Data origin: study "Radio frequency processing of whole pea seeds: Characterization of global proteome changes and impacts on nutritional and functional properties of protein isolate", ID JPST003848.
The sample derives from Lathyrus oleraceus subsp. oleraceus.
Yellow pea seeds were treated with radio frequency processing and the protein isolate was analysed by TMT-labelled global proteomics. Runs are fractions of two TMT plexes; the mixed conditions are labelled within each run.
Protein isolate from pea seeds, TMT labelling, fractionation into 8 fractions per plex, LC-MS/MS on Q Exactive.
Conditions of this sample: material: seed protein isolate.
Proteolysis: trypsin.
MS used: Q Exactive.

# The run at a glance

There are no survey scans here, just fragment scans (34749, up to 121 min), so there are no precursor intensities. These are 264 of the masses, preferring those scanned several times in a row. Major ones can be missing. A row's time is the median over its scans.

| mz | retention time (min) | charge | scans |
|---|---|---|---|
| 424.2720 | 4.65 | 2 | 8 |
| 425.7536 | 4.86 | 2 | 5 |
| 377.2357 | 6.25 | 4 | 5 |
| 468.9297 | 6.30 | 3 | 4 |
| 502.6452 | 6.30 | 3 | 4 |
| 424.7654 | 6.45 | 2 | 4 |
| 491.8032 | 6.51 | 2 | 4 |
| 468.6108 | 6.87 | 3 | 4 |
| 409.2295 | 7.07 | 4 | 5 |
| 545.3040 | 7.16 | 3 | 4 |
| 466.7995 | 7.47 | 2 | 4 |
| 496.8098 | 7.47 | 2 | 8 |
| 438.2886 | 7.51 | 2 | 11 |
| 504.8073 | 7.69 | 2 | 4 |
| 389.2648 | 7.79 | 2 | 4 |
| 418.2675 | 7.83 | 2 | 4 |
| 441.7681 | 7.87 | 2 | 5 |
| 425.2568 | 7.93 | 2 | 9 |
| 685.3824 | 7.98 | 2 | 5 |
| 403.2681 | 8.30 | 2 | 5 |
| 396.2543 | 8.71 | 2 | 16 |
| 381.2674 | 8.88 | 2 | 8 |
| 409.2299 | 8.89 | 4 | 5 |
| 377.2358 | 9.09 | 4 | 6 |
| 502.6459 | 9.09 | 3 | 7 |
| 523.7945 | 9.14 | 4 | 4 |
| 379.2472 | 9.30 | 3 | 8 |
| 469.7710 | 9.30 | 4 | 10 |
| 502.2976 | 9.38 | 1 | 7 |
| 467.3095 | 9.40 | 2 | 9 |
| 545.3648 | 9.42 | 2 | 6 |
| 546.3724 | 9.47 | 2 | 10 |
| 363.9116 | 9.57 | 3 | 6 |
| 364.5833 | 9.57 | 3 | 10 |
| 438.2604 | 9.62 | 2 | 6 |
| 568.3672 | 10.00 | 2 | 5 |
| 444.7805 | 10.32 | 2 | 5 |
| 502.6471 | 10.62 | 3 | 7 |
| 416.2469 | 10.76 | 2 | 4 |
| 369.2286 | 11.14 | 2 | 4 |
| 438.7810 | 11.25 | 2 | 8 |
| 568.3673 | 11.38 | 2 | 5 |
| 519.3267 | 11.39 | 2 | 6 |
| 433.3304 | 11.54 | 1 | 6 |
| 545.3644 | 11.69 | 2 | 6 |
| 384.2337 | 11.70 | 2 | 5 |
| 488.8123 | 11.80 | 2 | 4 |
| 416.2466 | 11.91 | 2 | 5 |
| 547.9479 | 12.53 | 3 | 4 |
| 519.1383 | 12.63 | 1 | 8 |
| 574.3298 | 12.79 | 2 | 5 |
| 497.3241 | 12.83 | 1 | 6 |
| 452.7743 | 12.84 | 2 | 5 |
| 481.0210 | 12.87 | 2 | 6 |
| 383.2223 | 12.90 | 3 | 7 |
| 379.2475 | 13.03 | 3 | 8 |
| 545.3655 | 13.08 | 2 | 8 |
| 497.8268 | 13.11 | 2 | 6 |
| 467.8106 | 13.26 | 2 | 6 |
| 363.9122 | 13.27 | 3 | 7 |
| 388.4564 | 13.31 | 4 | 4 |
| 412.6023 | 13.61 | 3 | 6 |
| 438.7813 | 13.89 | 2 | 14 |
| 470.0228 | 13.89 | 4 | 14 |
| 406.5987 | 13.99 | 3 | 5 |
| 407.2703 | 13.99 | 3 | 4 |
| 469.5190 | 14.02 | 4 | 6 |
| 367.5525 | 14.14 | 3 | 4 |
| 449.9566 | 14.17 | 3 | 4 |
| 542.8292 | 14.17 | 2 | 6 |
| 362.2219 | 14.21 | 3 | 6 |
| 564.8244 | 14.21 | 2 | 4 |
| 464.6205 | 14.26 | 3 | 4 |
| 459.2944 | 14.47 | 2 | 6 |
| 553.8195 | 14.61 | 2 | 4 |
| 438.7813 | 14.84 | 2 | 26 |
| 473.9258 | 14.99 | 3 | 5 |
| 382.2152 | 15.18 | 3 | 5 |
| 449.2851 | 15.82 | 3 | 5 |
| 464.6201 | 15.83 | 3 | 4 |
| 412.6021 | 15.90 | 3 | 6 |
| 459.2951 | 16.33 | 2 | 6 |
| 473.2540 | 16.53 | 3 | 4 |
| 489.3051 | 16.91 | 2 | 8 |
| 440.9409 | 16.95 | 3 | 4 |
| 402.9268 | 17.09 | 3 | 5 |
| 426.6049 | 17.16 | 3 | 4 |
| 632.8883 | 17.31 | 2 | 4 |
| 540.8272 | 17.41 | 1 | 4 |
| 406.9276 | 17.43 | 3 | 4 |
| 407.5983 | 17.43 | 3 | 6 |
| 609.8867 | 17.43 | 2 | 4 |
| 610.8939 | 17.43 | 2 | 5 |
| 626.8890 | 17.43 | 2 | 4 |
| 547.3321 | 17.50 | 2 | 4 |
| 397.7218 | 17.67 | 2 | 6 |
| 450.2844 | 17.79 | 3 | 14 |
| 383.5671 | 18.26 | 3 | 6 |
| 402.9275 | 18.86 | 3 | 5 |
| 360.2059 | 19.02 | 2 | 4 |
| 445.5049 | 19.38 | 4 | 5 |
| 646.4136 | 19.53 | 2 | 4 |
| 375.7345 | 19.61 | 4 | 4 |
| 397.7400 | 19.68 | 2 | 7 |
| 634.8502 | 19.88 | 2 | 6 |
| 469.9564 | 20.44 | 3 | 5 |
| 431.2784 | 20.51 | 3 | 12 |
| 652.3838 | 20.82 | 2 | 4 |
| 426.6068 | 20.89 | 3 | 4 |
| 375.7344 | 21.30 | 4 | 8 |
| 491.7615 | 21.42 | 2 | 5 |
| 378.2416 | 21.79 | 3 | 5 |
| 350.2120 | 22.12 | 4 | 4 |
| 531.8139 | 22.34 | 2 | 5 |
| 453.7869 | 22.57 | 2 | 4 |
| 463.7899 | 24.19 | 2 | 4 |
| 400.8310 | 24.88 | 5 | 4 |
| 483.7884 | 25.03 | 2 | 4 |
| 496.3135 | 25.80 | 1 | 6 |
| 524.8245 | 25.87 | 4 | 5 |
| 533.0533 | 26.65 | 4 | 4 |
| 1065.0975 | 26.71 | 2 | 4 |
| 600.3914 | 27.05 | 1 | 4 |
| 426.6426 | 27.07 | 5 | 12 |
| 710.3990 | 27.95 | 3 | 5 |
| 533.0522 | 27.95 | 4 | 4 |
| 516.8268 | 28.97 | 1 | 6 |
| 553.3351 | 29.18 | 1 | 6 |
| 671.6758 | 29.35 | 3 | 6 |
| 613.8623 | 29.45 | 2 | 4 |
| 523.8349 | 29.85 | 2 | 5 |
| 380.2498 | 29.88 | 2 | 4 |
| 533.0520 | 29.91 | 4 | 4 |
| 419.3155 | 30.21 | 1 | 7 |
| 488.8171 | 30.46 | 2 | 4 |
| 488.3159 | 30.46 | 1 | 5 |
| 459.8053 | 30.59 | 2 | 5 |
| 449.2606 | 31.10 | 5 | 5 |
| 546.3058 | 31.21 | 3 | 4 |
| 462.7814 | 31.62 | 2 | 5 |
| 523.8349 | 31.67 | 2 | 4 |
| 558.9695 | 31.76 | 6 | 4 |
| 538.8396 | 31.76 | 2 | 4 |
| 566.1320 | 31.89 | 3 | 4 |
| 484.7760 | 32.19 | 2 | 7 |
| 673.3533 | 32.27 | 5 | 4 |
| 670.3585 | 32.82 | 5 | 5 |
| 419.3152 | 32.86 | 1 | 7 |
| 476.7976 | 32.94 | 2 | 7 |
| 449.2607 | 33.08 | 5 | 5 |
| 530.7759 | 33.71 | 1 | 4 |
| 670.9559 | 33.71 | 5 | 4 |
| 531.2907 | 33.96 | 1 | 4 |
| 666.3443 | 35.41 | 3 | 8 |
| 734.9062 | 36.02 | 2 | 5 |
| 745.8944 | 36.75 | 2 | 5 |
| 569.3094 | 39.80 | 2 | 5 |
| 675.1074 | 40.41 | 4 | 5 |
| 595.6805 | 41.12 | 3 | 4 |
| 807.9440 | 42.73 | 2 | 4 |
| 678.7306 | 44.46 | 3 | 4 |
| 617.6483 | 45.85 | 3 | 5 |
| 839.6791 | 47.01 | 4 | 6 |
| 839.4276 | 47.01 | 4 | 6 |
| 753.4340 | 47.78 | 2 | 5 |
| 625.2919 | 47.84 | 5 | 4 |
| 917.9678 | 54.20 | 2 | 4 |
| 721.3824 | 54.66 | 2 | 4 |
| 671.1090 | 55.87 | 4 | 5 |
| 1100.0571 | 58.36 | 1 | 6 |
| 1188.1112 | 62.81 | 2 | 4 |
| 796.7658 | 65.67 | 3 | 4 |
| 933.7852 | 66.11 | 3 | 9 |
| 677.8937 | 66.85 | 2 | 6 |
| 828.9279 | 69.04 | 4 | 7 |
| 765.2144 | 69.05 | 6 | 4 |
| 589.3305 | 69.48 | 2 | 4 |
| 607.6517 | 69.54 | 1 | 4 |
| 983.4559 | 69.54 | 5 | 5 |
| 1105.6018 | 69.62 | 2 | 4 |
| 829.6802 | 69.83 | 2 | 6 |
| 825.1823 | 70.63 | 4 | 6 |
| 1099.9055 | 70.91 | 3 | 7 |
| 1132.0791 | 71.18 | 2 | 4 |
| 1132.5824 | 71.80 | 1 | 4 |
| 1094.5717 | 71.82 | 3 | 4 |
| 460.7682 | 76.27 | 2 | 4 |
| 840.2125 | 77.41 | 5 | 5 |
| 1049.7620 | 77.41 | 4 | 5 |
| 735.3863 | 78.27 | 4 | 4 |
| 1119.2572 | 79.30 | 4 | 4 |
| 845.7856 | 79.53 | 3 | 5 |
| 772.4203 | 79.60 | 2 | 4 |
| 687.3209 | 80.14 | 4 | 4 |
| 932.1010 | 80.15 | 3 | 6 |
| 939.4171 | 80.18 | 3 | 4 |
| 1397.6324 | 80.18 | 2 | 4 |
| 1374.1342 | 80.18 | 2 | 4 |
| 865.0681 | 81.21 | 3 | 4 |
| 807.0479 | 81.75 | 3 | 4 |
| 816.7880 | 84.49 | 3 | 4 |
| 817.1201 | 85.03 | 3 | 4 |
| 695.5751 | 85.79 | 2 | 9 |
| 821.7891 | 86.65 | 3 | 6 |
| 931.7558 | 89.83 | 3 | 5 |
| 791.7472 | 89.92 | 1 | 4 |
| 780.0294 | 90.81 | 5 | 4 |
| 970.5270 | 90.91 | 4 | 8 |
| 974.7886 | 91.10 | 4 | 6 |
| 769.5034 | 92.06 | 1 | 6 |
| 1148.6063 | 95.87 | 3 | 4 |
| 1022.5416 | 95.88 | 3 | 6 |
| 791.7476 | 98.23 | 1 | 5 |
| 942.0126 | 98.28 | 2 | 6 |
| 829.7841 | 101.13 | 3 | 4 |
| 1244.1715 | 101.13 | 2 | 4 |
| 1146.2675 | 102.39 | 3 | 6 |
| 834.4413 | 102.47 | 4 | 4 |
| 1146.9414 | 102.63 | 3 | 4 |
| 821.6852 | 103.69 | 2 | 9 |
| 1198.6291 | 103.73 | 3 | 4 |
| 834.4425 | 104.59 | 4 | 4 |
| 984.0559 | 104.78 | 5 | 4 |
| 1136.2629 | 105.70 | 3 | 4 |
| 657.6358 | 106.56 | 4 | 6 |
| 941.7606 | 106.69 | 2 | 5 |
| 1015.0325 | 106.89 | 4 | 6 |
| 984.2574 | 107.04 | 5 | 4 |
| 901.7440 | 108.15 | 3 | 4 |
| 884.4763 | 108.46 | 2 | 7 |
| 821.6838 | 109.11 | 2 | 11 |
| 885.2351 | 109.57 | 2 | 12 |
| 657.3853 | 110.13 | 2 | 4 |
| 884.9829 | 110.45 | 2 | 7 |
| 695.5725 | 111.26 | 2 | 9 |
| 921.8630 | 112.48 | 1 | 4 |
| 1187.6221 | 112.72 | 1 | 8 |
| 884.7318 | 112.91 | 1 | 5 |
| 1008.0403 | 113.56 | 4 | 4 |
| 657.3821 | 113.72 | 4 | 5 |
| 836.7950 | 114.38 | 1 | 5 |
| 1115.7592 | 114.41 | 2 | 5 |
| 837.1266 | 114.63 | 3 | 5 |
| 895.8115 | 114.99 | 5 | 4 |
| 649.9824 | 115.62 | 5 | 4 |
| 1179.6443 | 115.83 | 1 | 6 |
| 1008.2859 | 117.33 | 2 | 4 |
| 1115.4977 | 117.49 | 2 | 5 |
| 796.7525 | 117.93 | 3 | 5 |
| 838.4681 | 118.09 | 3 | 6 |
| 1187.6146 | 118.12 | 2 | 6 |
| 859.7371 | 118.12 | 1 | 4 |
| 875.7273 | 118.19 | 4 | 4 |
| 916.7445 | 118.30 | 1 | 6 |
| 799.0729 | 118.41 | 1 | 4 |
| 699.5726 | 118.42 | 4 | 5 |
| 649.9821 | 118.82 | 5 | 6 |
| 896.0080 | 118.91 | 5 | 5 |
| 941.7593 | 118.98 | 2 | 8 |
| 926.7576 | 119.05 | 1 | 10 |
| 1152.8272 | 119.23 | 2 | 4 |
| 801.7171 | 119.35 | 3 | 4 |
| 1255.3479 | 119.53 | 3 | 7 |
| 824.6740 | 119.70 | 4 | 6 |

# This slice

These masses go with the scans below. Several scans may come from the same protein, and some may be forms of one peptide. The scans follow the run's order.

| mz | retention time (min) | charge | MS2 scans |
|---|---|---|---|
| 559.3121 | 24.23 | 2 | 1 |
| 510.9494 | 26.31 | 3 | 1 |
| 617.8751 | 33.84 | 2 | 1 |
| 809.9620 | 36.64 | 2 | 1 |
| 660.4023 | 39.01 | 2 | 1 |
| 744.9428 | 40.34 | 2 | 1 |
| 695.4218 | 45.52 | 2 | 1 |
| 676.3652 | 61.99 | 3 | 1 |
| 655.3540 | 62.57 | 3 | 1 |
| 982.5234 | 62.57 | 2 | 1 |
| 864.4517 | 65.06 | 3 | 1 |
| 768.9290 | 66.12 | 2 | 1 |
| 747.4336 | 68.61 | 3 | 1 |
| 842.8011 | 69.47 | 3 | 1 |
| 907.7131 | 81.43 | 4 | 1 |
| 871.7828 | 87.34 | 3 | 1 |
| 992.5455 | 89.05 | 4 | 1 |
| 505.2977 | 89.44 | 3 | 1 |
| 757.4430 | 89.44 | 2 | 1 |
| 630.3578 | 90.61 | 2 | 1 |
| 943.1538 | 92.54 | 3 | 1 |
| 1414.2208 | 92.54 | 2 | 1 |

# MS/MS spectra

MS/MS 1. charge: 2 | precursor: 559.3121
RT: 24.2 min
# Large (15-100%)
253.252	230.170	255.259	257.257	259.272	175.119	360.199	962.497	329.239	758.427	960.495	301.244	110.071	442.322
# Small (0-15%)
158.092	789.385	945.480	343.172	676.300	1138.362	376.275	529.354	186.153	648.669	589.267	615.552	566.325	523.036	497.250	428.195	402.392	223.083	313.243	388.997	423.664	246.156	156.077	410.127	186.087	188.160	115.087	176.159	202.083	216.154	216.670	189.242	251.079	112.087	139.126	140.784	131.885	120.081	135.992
Peak labels: 175.119 y1, 246.156 y2, 360.199 y3, 589.267 y5, 676.300 y6, 789.385 y7, 329.239 b1, 442.322 b2, 529.354 b3, 758.427 b5, 158.092 y1-NH3, 343.172 y3-NH3, 301.244 a1, 112.087 imm. R-NH3, 230.170 intact tag
Candidate: [+229.1629]-VLSNDNAR 99%

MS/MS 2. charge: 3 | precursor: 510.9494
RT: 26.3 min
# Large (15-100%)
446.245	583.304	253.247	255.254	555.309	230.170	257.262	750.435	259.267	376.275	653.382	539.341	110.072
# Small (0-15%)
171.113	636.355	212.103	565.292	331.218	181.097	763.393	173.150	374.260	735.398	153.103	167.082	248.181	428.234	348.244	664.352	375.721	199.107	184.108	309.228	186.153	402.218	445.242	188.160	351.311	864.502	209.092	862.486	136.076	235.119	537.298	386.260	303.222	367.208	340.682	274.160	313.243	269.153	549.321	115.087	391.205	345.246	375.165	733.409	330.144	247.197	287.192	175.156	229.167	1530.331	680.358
Peak labels: 376.275 y1, 539.341 y2, 653.382 y3, 750.435 y4, 375.721 y4++, 331.218 b1, 446.245 b2, 583.304 b3, 680.358 b4, 340.682 b4++, 391.205 b5++, 636.355 y3-NH3, 733.409 y4-NH3, 367.208 y4-NH3++, 428.234 b2-H2O, 565.292 b3-H2O, 763.393 b5-H2O, 303.222 a1, 555.309 a3, 171.113 int. PT-CO, 181.097 int. PT-H2O, 184.108 int. PN-CO, 199.107 int. PT, 212.103 int. PN, 235.119 int. HP, 375.165 int. PNY, 110.072 imm. H, 136.076 imm. Y, 230.170 intact tag
Candidate: [+229.1629]-TDHPTPNYK[+229.1629] 99%

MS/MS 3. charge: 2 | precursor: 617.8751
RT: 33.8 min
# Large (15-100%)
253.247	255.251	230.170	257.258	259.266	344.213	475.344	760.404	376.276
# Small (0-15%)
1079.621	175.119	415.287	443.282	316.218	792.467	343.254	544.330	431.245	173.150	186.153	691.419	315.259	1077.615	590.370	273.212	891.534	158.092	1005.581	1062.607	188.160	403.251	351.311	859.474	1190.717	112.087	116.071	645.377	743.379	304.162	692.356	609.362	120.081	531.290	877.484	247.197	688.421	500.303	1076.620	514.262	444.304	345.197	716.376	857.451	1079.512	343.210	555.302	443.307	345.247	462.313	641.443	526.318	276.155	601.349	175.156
Peak labels: 376.276 y1, 475.344 y2, 590.370 y3, 691.419 y4, 792.467 y5, 891.534 y6, 344.213 b1, 443.282 b2, 544.330 b3, 645.377 b4, 760.404 b5, 859.474 b6, 526.318 b3-H2O, 743.379 b5-NH3, 316.218 a1, 415.287 a2, 609.362 prec-NH3++, 230.170 intact tag
Candidate: [+229.1629]-NVTTDVK[+229.1629] 99%

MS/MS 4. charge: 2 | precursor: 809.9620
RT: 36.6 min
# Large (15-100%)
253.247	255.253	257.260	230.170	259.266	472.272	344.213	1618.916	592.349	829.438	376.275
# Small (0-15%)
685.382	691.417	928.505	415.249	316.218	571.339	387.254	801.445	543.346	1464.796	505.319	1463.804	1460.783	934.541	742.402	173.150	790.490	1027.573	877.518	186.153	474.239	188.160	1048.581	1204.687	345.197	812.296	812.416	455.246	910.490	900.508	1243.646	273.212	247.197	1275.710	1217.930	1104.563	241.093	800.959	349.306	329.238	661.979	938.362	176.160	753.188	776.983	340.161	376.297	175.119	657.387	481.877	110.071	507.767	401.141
Peak labels: 376.275 y1, 505.319 y2, 592.349 y3, 691.417 y4, 790.490 y5, 877.518 y6, 934.541 y7, 1048.581 y8, 1275.710 y11, 344.213 b1, 415.249 b2, 472.272 b3, 571.339 b4, 685.382 b5, 742.402 b6, 829.438 b7, 928.505 b8, 1027.573 b9, 1243.646 b11, 455.246 b3-NH3, 812.416 b7-NH3, 910.490 b8-H2O, 316.218 a1, 387.254 a2, 543.346 a4, 657.387 a5, 900.508 a8, 800.959 prec-H2O++, 801.445 prec-NH3++, 1618.916 prec, 230.170 intact tag
Candidate: [+229.1629]-NAGVNGSVVSEK[+229.1629] 99%

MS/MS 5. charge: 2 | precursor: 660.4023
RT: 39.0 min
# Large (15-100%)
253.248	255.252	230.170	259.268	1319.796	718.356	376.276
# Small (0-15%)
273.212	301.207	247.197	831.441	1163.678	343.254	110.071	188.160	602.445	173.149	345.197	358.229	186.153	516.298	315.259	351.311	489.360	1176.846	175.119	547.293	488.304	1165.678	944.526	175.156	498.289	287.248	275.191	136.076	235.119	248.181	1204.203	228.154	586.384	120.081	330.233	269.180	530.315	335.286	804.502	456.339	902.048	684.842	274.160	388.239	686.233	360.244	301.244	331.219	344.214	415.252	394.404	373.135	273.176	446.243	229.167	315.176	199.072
Peak labels: 376.276 y1, 489.360 y2, 602.445 y3, 804.502 y5, 301.207 b1, 388.239 b2, 516.298 b3, 718.356 b5, 831.441 b6, 944.526 b7, 498.289 b3-H2O, 273.212 a1, 360.244 a2, 488.304 a3, 1319.796 prec, 230.170 intact tag
Candidate: [+229.1629]-ASQSDLIK[+229.1629] 99%

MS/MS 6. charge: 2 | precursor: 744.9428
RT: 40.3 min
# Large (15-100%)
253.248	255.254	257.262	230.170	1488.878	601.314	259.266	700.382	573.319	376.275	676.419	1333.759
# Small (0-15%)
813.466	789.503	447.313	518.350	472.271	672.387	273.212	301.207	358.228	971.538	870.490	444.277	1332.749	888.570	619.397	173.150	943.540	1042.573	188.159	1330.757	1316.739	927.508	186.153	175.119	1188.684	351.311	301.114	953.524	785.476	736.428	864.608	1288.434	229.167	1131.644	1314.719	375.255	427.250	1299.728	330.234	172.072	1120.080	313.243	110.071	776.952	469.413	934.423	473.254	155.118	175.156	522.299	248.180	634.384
Peak labels: 376.275 y1, 447.313 y2, 518.350 y3, 619.397 y4, 676.419 y5, 789.503 y6, 888.570 y7, 1188.684 y10, 301.207 b1, 358.228 b2, 472.271 b3, 601.314 b4, 700.382 b5, 813.466 b6, 870.490 b7, 971.538 b8, 1042.573 b9, 953.524 b8-H2O, 273.212 a1, 330.234 a2, 444.277 a3, 573.319 a4, 672.387 a5, 785.476 a6, 943.540 a8, 736.428 prec-NH3++, 1488.878 prec, 301.114 int. GNE, 230.170 intact tag
Candidate: [+229.1629]-AGNEVLGTAAK[+229.1629] 99%

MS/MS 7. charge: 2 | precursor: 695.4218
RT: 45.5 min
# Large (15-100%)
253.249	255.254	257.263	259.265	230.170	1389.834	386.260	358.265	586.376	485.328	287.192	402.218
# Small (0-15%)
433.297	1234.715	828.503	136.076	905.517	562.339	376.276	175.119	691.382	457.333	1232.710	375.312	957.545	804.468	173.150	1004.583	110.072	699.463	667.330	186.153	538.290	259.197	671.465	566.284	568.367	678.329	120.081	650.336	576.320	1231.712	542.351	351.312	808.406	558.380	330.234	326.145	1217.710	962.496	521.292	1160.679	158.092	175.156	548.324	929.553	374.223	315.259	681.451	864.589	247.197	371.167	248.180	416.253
Peak labels: 376.276 y1, 433.297 y2, 562.339 y3, 691.382 y4, 804.468 y5, 905.517 y6, 1004.583 y7, 287.192 b1, 386.260 b2, 485.328 b3, 586.376 b4, 699.463 b5, 828.503 b6, 957.545 b7, 568.367 b4-H2O, 681.451 b5-H2O, 259.197 a1, 358.265 a2, 457.333 a3, 558.380 a4, 671.465 a5, 929.553 a7, 1389.834 prec, 230.170 intact tag
Candidate: [+229.1629]-GVVTLEEGK[+229.1629] 99%

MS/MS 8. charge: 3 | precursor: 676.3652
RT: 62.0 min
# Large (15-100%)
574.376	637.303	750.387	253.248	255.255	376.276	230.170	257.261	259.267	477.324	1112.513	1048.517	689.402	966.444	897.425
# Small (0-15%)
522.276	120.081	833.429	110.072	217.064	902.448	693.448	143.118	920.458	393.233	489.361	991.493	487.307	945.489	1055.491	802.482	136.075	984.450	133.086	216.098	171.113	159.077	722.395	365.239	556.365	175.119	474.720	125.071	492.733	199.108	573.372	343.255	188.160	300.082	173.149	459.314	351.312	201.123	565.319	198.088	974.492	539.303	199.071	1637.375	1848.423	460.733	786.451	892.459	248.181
Peak labels: 376.276 y1, 477.324 y2, 574.376 y3, 689.402 y4, 802.482 y5, 393.233 b1, 522.276 b2, 637.303 b3, 750.387 b4, 897.425 b5, 984.450 b6, 1055.491 b7, 1112.513 b8, 459.314 y2-H2O, 556.365 y3-H2O, 833.429 b5-CH4SO, 920.458 b6-CH4SO, 966.444 b6-H2O, 991.493 b7-CH4SO, 1048.517 b8-CH4SO, 365.239 a1, 722.395 a4, 143.118 int. GI-CO, 159.077 int. SA, 171.113 int. GI, 198.088 int. SAG-H2O, 199.108 int. PT, 216.098 int. SAG, 136.075 imm. Y, 230.170 intact tag
Candidate: [+229.1629]-YEDLM[+15.9949]SAGIIDPTK[+229.1629] 99%

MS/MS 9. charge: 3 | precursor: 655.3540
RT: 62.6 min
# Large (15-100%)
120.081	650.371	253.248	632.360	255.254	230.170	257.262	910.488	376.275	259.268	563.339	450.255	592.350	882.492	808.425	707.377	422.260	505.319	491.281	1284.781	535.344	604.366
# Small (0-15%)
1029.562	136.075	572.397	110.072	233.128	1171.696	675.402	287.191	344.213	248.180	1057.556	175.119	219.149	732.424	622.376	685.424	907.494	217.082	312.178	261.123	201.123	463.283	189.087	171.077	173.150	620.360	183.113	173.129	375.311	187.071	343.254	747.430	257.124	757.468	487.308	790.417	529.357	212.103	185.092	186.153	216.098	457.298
Peak labels: 376.275 y1, 505.319 y2, 592.350 y3, 707.377 y4, 808.425 y5, 907.494 y6, 287.191 b1, 450.255 b2, 563.339 b3, 650.371 b4, 747.430 b5, 910.488 b6, 1057.556 b7, 487.308 y2-H2O, 790.417 y5-H2O, 632.360 b4-H2O, 422.260 a2, 535.344 a3, 622.376 a4, 882.492 a6, 1029.562 a7, 173.129 int. IS-CO, 183.113 int. IS-H2O, 185.092 int. SP, 189.087 int. TD-CO, 201.123 int. IS, 217.082 int. TD, 233.128 int. PY-CO, 261.123 int. PY, 120.081 imm. F, 136.075 imm. Y, 230.170 intact tag
Candidate: [+229.1629]-GYISPYFVTDSEK[+229.1629] 99%

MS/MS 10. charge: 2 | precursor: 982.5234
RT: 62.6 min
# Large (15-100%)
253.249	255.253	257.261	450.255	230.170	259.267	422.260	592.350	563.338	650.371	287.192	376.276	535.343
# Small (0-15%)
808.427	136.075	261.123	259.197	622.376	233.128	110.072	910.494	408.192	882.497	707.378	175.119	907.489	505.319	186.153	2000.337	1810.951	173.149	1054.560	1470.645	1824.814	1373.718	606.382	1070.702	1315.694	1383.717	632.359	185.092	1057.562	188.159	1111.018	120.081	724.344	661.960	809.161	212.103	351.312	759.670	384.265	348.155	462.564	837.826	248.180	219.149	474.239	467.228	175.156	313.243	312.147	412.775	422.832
Same neutral mass as scan 9, at another charge and at about the same time. Shared peaks include that scan's b6, b7, y1, y2, y3, y4, y5 and y6.
Peak labels: 376.276 y1, 505.319 y2, 592.350 y3, 707.378 y4, 808.427 y5, 907.489 y6, 1054.560 y7, 287.192 b1, 450.255 b2, 563.338 b3, 650.371 b4, 910.494 b6, 1057.562 b7, 632.359 b4-H2O, 259.197 a1, 422.260 a2, 535.343 a3, 622.376 a4, 882.497 a6, 348.155 int. SPY, 408.192 int. PYF, 120.081 imm. F, 136.075 imm. Y, 230.170 intact tag
Candidate: [+229.1629]-GYISPYFVTDSEK[+229.1629] 99%

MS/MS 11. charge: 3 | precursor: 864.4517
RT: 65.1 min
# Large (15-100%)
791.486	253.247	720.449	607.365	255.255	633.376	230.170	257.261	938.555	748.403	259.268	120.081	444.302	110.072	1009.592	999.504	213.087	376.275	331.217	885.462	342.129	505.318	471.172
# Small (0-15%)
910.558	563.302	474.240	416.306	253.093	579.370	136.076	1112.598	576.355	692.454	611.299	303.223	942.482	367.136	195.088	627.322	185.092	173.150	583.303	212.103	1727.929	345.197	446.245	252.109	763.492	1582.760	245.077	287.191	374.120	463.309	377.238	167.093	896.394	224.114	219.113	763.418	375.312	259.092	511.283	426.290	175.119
Peak labels: 376.275 y1, 505.318 y2, 576.355 y3, 633.376 y4, 748.403 y5, 885.462 y6, 942.482 y7, 999.504 y8, 1112.598 y9, 1582.760 y13, 331.217 b1, 444.302 b2, 607.365 b3, 720.449 b4, 791.486 b5, 938.555 b6, 1009.592 b7, 426.290 b2-H2O, 303.223 a1, 416.306 a2, 579.370 a3, 692.454 a4, 763.492 a5, 910.558 a6, 167.093 int. GH-CO, 185.092 int. PD-CO, 195.088 int. GH, 213.087 int. PD, 219.113 int. AF, 245.077 int. DE, 252.109 int. GGH, 253.093 int. HD, 259.092 int. EE, 342.129 int. PDE, 367.136 int. GGHD, 374.120 int. DEE, 471.172 int. PDEE, 110.072 imm. H, 120.081 imm. F, 136.076 imm. Y, 230.170 intact tag
Candidate: [+229.1629]-TIYLAFAPDEEIGGHDGAEK[+229.1629] 99%

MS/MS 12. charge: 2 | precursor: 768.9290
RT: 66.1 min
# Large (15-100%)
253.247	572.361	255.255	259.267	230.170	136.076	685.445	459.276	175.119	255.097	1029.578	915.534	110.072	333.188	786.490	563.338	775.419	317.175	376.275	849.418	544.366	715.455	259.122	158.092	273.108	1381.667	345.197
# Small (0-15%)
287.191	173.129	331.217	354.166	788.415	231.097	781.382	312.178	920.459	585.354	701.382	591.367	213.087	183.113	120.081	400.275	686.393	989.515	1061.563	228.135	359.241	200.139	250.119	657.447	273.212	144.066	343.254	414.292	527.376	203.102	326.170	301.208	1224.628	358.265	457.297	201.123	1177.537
Peak labels: 331.217 b1, 459.276 b2, 572.361 b3, 685.445 b4, 786.490 b5, 915.534 b6, 1029.578 b7, 544.366 a3, 657.447 a4, 136.076 imm. Y, 230.170 intact tag
Candidate: [+229.1629]-TQLITENYQVV 99%

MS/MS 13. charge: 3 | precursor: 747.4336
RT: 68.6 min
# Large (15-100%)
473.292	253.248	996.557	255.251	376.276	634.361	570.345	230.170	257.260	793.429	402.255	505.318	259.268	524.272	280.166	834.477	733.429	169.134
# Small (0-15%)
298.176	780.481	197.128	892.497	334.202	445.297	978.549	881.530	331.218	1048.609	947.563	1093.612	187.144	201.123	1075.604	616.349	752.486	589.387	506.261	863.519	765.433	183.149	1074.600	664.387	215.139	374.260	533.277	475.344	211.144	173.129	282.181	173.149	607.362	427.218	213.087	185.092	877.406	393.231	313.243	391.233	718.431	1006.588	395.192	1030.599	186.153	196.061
Peak labels: 376.276 y1, 505.318 y2, 634.361 y3, 733.429 y4, 834.477 y5, 947.563 y6, 1048.609 y7, 331.218 b1, 402.255 b2, 473.292 b3, 570.345 b4, 780.481 b6, 881.530 b7, 996.557 b8, 1093.612 b9, 616.349 y3-H2O, 1030.599 y7-H2O, 863.519 b7-H2O, 978.549 b8-H2O, 1075.604 b9-H2O, 374.260 a2, 445.297 a3, 752.486 a6, 169.134 int. PV-CO, 173.129 int. VT-CO, 183.149 int. PL-CO, 185.092 int. DP-CO, 187.144 int. LT-CO, 197.128 int. PV, 201.123 int. VT, 211.144 int. PL, 213.087 int. DP, 215.139 int. LT, 280.166 int. PVT-H2O, 298.176 int. PVT, 427.218 int. PLTD, 524.272 int. PPLTD, 230.170 intact tag
Candidate: [+229.1629]-TAAPPLTDPVTLTVEEK[+229.1629] 99%

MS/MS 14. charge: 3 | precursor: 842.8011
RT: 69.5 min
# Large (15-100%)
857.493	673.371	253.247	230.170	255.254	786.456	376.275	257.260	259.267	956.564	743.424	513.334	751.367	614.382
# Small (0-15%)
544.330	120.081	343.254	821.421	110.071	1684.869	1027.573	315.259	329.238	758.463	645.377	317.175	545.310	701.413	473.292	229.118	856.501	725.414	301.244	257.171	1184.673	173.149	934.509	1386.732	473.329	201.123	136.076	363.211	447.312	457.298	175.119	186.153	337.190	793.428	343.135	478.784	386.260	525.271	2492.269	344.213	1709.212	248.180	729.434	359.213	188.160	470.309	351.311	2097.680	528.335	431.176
Peak labels: 376.275 y1, 513.334 y2, 257.171 y2++, 614.382 y3, 743.424 y4, 856.501 y5, 1027.573 y7, 329.238 b1, 386.260 b2, 473.292 b3, 544.330 b4, 673.371 b5, 786.456 b6, 857.493 b7, 956.564 b8, 1184.673 b10, 1386.732 b12, 725.414 y4-H2O, 363.211 y4-H2O++, 301.244 a1, 645.377 a5, 758.463 a6, 201.123 int. LD-CO, 229.118 int. LD, 431.176 int. LDSD, 110.071 imm. H, 230.170 intact tag
Candidate: [+229.1629]-VGSAEIAVLDSDLGNIETHK[+229.1629] 99%

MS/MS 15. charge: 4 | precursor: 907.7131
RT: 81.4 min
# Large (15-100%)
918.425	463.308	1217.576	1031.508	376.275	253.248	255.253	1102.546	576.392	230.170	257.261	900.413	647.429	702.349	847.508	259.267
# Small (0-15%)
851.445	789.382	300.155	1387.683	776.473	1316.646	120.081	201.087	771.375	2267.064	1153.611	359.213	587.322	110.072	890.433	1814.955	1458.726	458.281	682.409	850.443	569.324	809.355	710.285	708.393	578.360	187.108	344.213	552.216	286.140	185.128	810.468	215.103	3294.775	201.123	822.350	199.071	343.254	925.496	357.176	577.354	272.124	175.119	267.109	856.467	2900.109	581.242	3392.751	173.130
Peak labels: 376.275 y1, 463.308 y2, 576.392 y3, 647.429 y4, 776.473 y5, 847.508 y6, 359.213 b1, 458.281 b2, 587.322 b3, 702.349 b4, 789.382 b5, 918.425 b6, 1031.508 b7, 1102.546 b8, 1217.576 b9, 1316.646 b10, 1387.683 b11, 1458.726 b12, 2267.064 b20, 771.375 b5-H2O, 900.413 b6-H2O, 890.433 a6, 173.130 int. LS-CO, 185.128 int. LA, 187.108 int. VS, 201.087 int. AE, 201.123 int. LS, 215.103 int. DV, 267.109 int. HE, 272.124 int. AEA, 286.140 int. ADV, 300.155 int. LAD, 357.176 int. ADVA, 110.072 imm. H, 230.170 intact tag
Candidate: [+229.1629]-EVEDSELADVAAVSAGNNHEVGNMIAEALSK[+229.1629] 99%

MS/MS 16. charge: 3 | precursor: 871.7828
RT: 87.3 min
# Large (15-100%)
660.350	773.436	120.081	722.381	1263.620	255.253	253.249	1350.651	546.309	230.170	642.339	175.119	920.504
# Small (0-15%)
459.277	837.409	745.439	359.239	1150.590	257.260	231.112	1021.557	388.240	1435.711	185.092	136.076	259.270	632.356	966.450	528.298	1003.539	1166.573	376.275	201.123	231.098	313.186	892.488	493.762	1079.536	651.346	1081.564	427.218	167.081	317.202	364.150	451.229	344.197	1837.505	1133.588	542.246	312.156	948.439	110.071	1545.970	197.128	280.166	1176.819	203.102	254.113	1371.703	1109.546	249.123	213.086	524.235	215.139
Peak labels: 175.119 y1, 359.239 y3, 651.346 y5, 722.381 y6, 837.409 y7, 966.450 y8, 1079.536 y9, 1166.573 y10, 1263.620 y11, 1350.651 y12, 317.202 b1, 388.240 b2, 459.277 b3, 546.309 b4, 660.350 b5, 773.436 b6, 920.504 b7, 1021.557 b8, 1150.590 b9, 948.439 y8-H2O, 528.298 b4-H2O, 642.339 b5-H2O, 1003.539 b8-H2O, 632.356 a5, 745.439 a6, 167.081 int. SP-H2O, 185.092 int. SP, 201.123 int. IS, 203.102 int. TE-CO, 213.086 int. TE-H2O, 231.098 int. TE, 231.112 int. FT-H2O, 249.123 int. FT, 364.150 int. AYE, 427.218 int. EISP, 542.246 int. PSLED, 120.081 imm. F, 136.076 imm. Y, 230.170 intact tag
Candidate: [+229.1629]-SAASNLFTEISPSLEDAYEALR 99%

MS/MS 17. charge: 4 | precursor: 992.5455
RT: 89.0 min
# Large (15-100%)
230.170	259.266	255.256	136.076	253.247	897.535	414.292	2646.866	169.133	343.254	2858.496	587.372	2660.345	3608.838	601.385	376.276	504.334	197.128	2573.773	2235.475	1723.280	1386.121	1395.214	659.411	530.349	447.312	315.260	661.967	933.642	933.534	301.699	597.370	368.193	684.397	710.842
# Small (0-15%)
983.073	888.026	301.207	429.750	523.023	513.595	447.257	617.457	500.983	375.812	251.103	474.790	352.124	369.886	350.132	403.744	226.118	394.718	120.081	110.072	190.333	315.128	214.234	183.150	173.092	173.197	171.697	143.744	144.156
Peak labels: no assignments
Candidate: no peptide assigned

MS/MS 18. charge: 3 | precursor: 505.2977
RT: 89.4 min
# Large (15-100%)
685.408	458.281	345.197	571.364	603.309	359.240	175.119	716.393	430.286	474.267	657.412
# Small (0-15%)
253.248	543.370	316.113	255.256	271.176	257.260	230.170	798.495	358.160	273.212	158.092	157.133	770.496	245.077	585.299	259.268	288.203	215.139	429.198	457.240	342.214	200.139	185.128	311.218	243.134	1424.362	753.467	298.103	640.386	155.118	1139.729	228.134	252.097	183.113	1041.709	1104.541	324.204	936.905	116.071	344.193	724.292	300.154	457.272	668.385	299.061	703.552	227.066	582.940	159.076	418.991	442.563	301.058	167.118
Peak labels: 175.119 y1, 288.203 y2, 359.240 y3, 474.267 y4, 603.309 y5, 716.393 y6, 345.197 b1, 458.281 b2, 571.364 b3, 685.408 b4, 798.495 b5, 158.092 y1-NH3, 271.176 y2-NH3, 342.214 y3-NH3, 457.240 y4-NH3, 585.299 y5-H2O, 668.385 b4-NH3, 430.286 a2, 543.370 a3, 657.412 a4, 770.496 a5, 157.133 int. AI-CO, 185.128 int. AI, 200.139 int. IN-CO, 215.139 int. LE-CO, 227.066 int. ED-H2O, 228.134 int. IN, 243.134 int. LE, 245.077 int. ED, 298.103 int. EDA-H2O, 300.154 int. DAI, 316.113 int. EDA, 358.160 int. LED, 429.198 int. LEDA, 230.170 intact tag
Candidate: [+229.1629]-DLINILEDAIR 99%

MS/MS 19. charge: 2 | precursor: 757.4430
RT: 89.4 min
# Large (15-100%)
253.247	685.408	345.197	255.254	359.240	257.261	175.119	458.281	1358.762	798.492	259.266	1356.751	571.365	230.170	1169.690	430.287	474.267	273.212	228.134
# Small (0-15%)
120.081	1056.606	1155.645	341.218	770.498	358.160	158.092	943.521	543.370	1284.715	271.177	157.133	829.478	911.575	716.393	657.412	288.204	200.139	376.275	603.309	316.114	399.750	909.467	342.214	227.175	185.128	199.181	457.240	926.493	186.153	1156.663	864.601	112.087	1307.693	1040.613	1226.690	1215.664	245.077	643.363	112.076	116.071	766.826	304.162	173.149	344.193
The same neutral mass as scan 18, at another charge and at about the same time. Recurring here: that scan's b4, b5, y1, y2, y3, y4, y5 and y6.
Peak labels: 175.119 y1, 288.204 y2, 359.240 y3, 474.267 y4, 603.309 y5, 716.393 y6, 829.478 y7, 943.521 y8, 1056.606 y9, 1169.690 y10, 345.197 b1, 458.281 b2, 571.365 b3, 685.408 b4, 798.492 b5, 911.575 b6, 1040.613 b7, 1155.645 b8, 1226.690 b9, 158.092 y1-NH3, 271.177 y2-NH3, 342.214 y3-NH3, 457.240 y4-NH3, 926.493 y8-NH3, 430.287 a2, 543.370 a3, 657.412 a4, 770.498 a5, 157.133 int. AI-CO, 185.128 int. AI, 199.181 int. LI-CO, 200.139 int. IN-CO, 227.175 int. LI, 228.134 int. IN, 245.077 int. ED, 316.114 int. EDA, 341.218 int. LIN, 358.160 int. LED, 112.087 imm. R-NH3, 230.170 intact tag
Candidate: [+229.1629]-DLINILEDAIR 99%

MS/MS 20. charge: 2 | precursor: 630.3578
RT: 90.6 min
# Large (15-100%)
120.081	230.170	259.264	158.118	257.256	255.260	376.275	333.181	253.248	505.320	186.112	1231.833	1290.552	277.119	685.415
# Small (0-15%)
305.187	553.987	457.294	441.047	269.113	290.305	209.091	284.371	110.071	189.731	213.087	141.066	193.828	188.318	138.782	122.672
Peak labels: no assignments
Candidate: not identified

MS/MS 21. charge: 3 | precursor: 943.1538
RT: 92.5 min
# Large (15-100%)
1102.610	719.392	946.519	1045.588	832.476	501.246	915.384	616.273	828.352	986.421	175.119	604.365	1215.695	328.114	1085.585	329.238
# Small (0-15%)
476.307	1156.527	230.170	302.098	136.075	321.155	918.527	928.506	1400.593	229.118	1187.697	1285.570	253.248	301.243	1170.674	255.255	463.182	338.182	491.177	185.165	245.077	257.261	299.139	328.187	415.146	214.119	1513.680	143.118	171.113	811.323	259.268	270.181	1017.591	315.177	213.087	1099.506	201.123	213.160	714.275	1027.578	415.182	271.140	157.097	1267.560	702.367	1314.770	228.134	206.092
Peak labels: 175.119 y1, 338.182 y2, 501.246 y3, 616.273 y4, 828.352 y6, 915.384 y7, 986.421 y8, 1099.506 y9, 1156.527 y10, 1285.570 y11, 1400.593 y12, 1513.680 y13, 329.238 b1, 476.307 b2, 604.365 b3, 719.392 b4, 832.476 b5, 946.519 b6, 1045.588 b7, 1102.610 b8, 1215.695 b9, 1314.770 b10, 321.155 y2-NH3, 714.275 y5-NH3, 811.323 y6-NH3, 1267.560 y11-H2O, 702.367 b4-NH3, 928.506 b6-H2O, 1027.578 b7-H2O, 1085.585 b8-NH3, 301.243 a1, 918.527 a6, 1017.591 a7, 1187.697 a9, 143.118 int. GI-CO, 157.097 int. VG, 171.113 int. GI, 185.165 int. IV-CO, 201.123 int. DL-CO, 213.087 int. PD, 213.160 int. IV, 214.119 int. NV, 228.134 int. LN, 229.118 int. DL, 245.077 int. DE, 270.181 int. VGI, 271.140 int. NVG, 302.098 int. DEG, 328.114 int. PDD, 328.187 int. VLD, 415.146 int. SPDD, 415.182 int. LDEG, 491.177 int. PDDY, 136.075 imm. Y, 230.170 intact tag
Candidate: [+229.1629]-VFQDLNVGIVLDEGLASPDDYYR 99%

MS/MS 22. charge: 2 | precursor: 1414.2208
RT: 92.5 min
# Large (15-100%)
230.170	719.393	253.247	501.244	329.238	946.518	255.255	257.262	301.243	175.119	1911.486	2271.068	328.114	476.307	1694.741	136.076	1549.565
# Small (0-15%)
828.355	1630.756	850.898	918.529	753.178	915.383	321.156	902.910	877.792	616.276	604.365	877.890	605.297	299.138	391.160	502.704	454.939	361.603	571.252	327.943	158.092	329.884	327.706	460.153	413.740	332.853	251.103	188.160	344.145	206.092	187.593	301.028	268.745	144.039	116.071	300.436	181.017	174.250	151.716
The same neutral mass as scan 21, at another charge and at about the same time. The peaks in common include scan 21's b3, b4, b6, y1, y3, y4, y6 and y7.
Peak labels: 175.119 y1, 501.244 y3, 616.276 y4, 828.355 y6, 915.383 y7, 329.238 b1, 476.307 b2, 604.365 b3, 719.393 b4, 946.518 b6, 158.092 y1-NH3, 321.156 y2-NH3, 301.243 a1, 918.529 a6, 328.114 int. PDD, 391.160 int. FQD, 136.076 imm. Y, 230.170 intact tag
Candidate: [+229.1629]-VFQDLNVGIVLDEGLASPDDYYR 90%

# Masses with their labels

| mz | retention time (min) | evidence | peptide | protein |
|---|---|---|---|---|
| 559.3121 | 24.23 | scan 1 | [+229.1629]-VLSNDNAR | a variant or close relative of RuBisCO large subunit-binding protein subunit beta, chloroplastic (P08927) |
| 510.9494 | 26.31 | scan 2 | [+229.1629]-TDHPTPNYK[+229.1629] | N-acyl-aliphatic-L-amino acid amidohydrolase (A0A9D5A6G7) |
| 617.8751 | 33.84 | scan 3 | [+229.1629]-NVTTDVK[+229.1629] | Mitochondrial porin (A0A9D5BGC6) |
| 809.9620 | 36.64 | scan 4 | [+229.1629]-NAGVNGSVVSEK[+229.1629] | RuBisCO large subunit-binding protein subunit beta, chloroplastic (P08927) |
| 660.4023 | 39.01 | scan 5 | [+229.1629]-ASQSDLIK[+229.1629] | a variant or close relative of N-acyl-aliphatic-L-amino acid amidohydrolase (A0A9D5A6G7) |
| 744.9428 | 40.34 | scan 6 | [+229.1629]-AGNEVLGTAAK[+229.1629] | a variant or close relative of RuBisCO large subunit-binding protein subunit beta, chloroplastic (P08927) |
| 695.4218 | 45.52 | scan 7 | [+229.1629]-GVVTLEEGK[+229.1629] | RuBisCO large subunit-binding protein subunit beta, chloroplastic (P08927) |
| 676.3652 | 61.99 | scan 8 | [+229.1629]-YEDLM[+15.9949]SAGIIDPTK[+229.1629] | a variant or close relative of RuBisCO large subunit-binding protein subunit beta, chloroplastic (P08927) |
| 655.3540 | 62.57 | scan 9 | [+229.1629]-GYISPYFVTDSEK[+229.1629] | RuBisCO large subunit-binding protein subunit beta, chloroplastic (P08927) |
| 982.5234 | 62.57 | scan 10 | [+229.1629]-GYISPYFVTDSEK[+229.1629] | RuBisCO large subunit-binding protein subunit beta, chloroplastic (P08927) |
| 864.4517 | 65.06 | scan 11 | [+229.1629]-TIYLAFAPDEEIGGHDGAEK[+229.1629] | N-acyl-aliphatic-L-amino acid amidohydrolase (A0A9D5A6G7) |
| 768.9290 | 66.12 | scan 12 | [+229.1629]-TQLITENYQVV | Coatomer subunit delta (A0A9D4WGA5) |
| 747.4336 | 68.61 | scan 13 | [+229.1629]-TAAPPLTDPVTLTVEEK[+229.1629] | Coatomer subunit delta (A0A9D4WGA5) |
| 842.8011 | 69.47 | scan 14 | [+229.1629]-VGSAEIAVLDSDLGNIETHK[+229.1629] | Dolichyl-diphosphooligosaccharide--protein glycosyltransferase subunit 2 (A0A9D5A592) |
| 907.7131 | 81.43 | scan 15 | [+229.1629]-EVEDSELADVAAVSAGNNHEVGNMIAEALSK[+229.1629] | RuBisCO large subunit-binding protein subunit beta, chloroplastic (P08927) |
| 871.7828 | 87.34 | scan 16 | [+229.1629]-SAASNLFTEISPSLEDAYEALR | Dolichyl-diphosphooligosaccharide--protein glycosyltransferase subunit 2 (A0A9D5A592) |
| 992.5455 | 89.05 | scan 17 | not assigned | - |
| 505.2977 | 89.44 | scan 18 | [+229.1629]-DLINILEDAIR | RuBisCO large subunit-binding protein subunit beta, chloroplastic (P08927) |
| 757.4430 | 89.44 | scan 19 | [+229.1629]-DLINILEDAIR | RuBisCO large subunit-binding protein subunit beta, chloroplastic (P08927) |
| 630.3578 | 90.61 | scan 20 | not assigned | - |
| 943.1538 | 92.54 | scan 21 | [+229.1629]-VFQDLNVGIVLDEGLASPDDYYR | N-acyl-aliphatic-L-amino acid amidohydrolase (A0A9D5A6G7) |
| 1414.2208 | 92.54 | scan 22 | [+229.1629]-VFQDLNVGIVLDEGLASPDDYYR | N-acyl-aliphatic-L-amino acid amidohydrolase (A0A9D5A6G7) |

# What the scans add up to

- Scans 1, 4, 6, 7, 8, 9, 10, 15, 18 and 19: 8 peptides of RuBisCO large subunit-binding protein subunit beta, chloroplastic (P08927) or of its close relatives.
- Scans 2, 5, 11, 21 and 22: 4 peptides of N-acyl-aliphatic-L-amino acid amidohydrolase (KIW84_063188, A0A9D5A6G7) or of its close relatives.
- Scans 12 and 13: 2 peptides of Coatomer subunit delta (KIW84_066192, A0A9D4WGA5). These scans cover residues 288-304 and 529-539 of its 539 residues.
- Scans 14 and 16: 2 peptides of Dolichyl-diphosphooligosaccharide--protein glycosyltransferase subunit 2 (KIW84_061480, A0A9D5A592). These scans cover residues 32-53 and 422-441 of its 688 residues.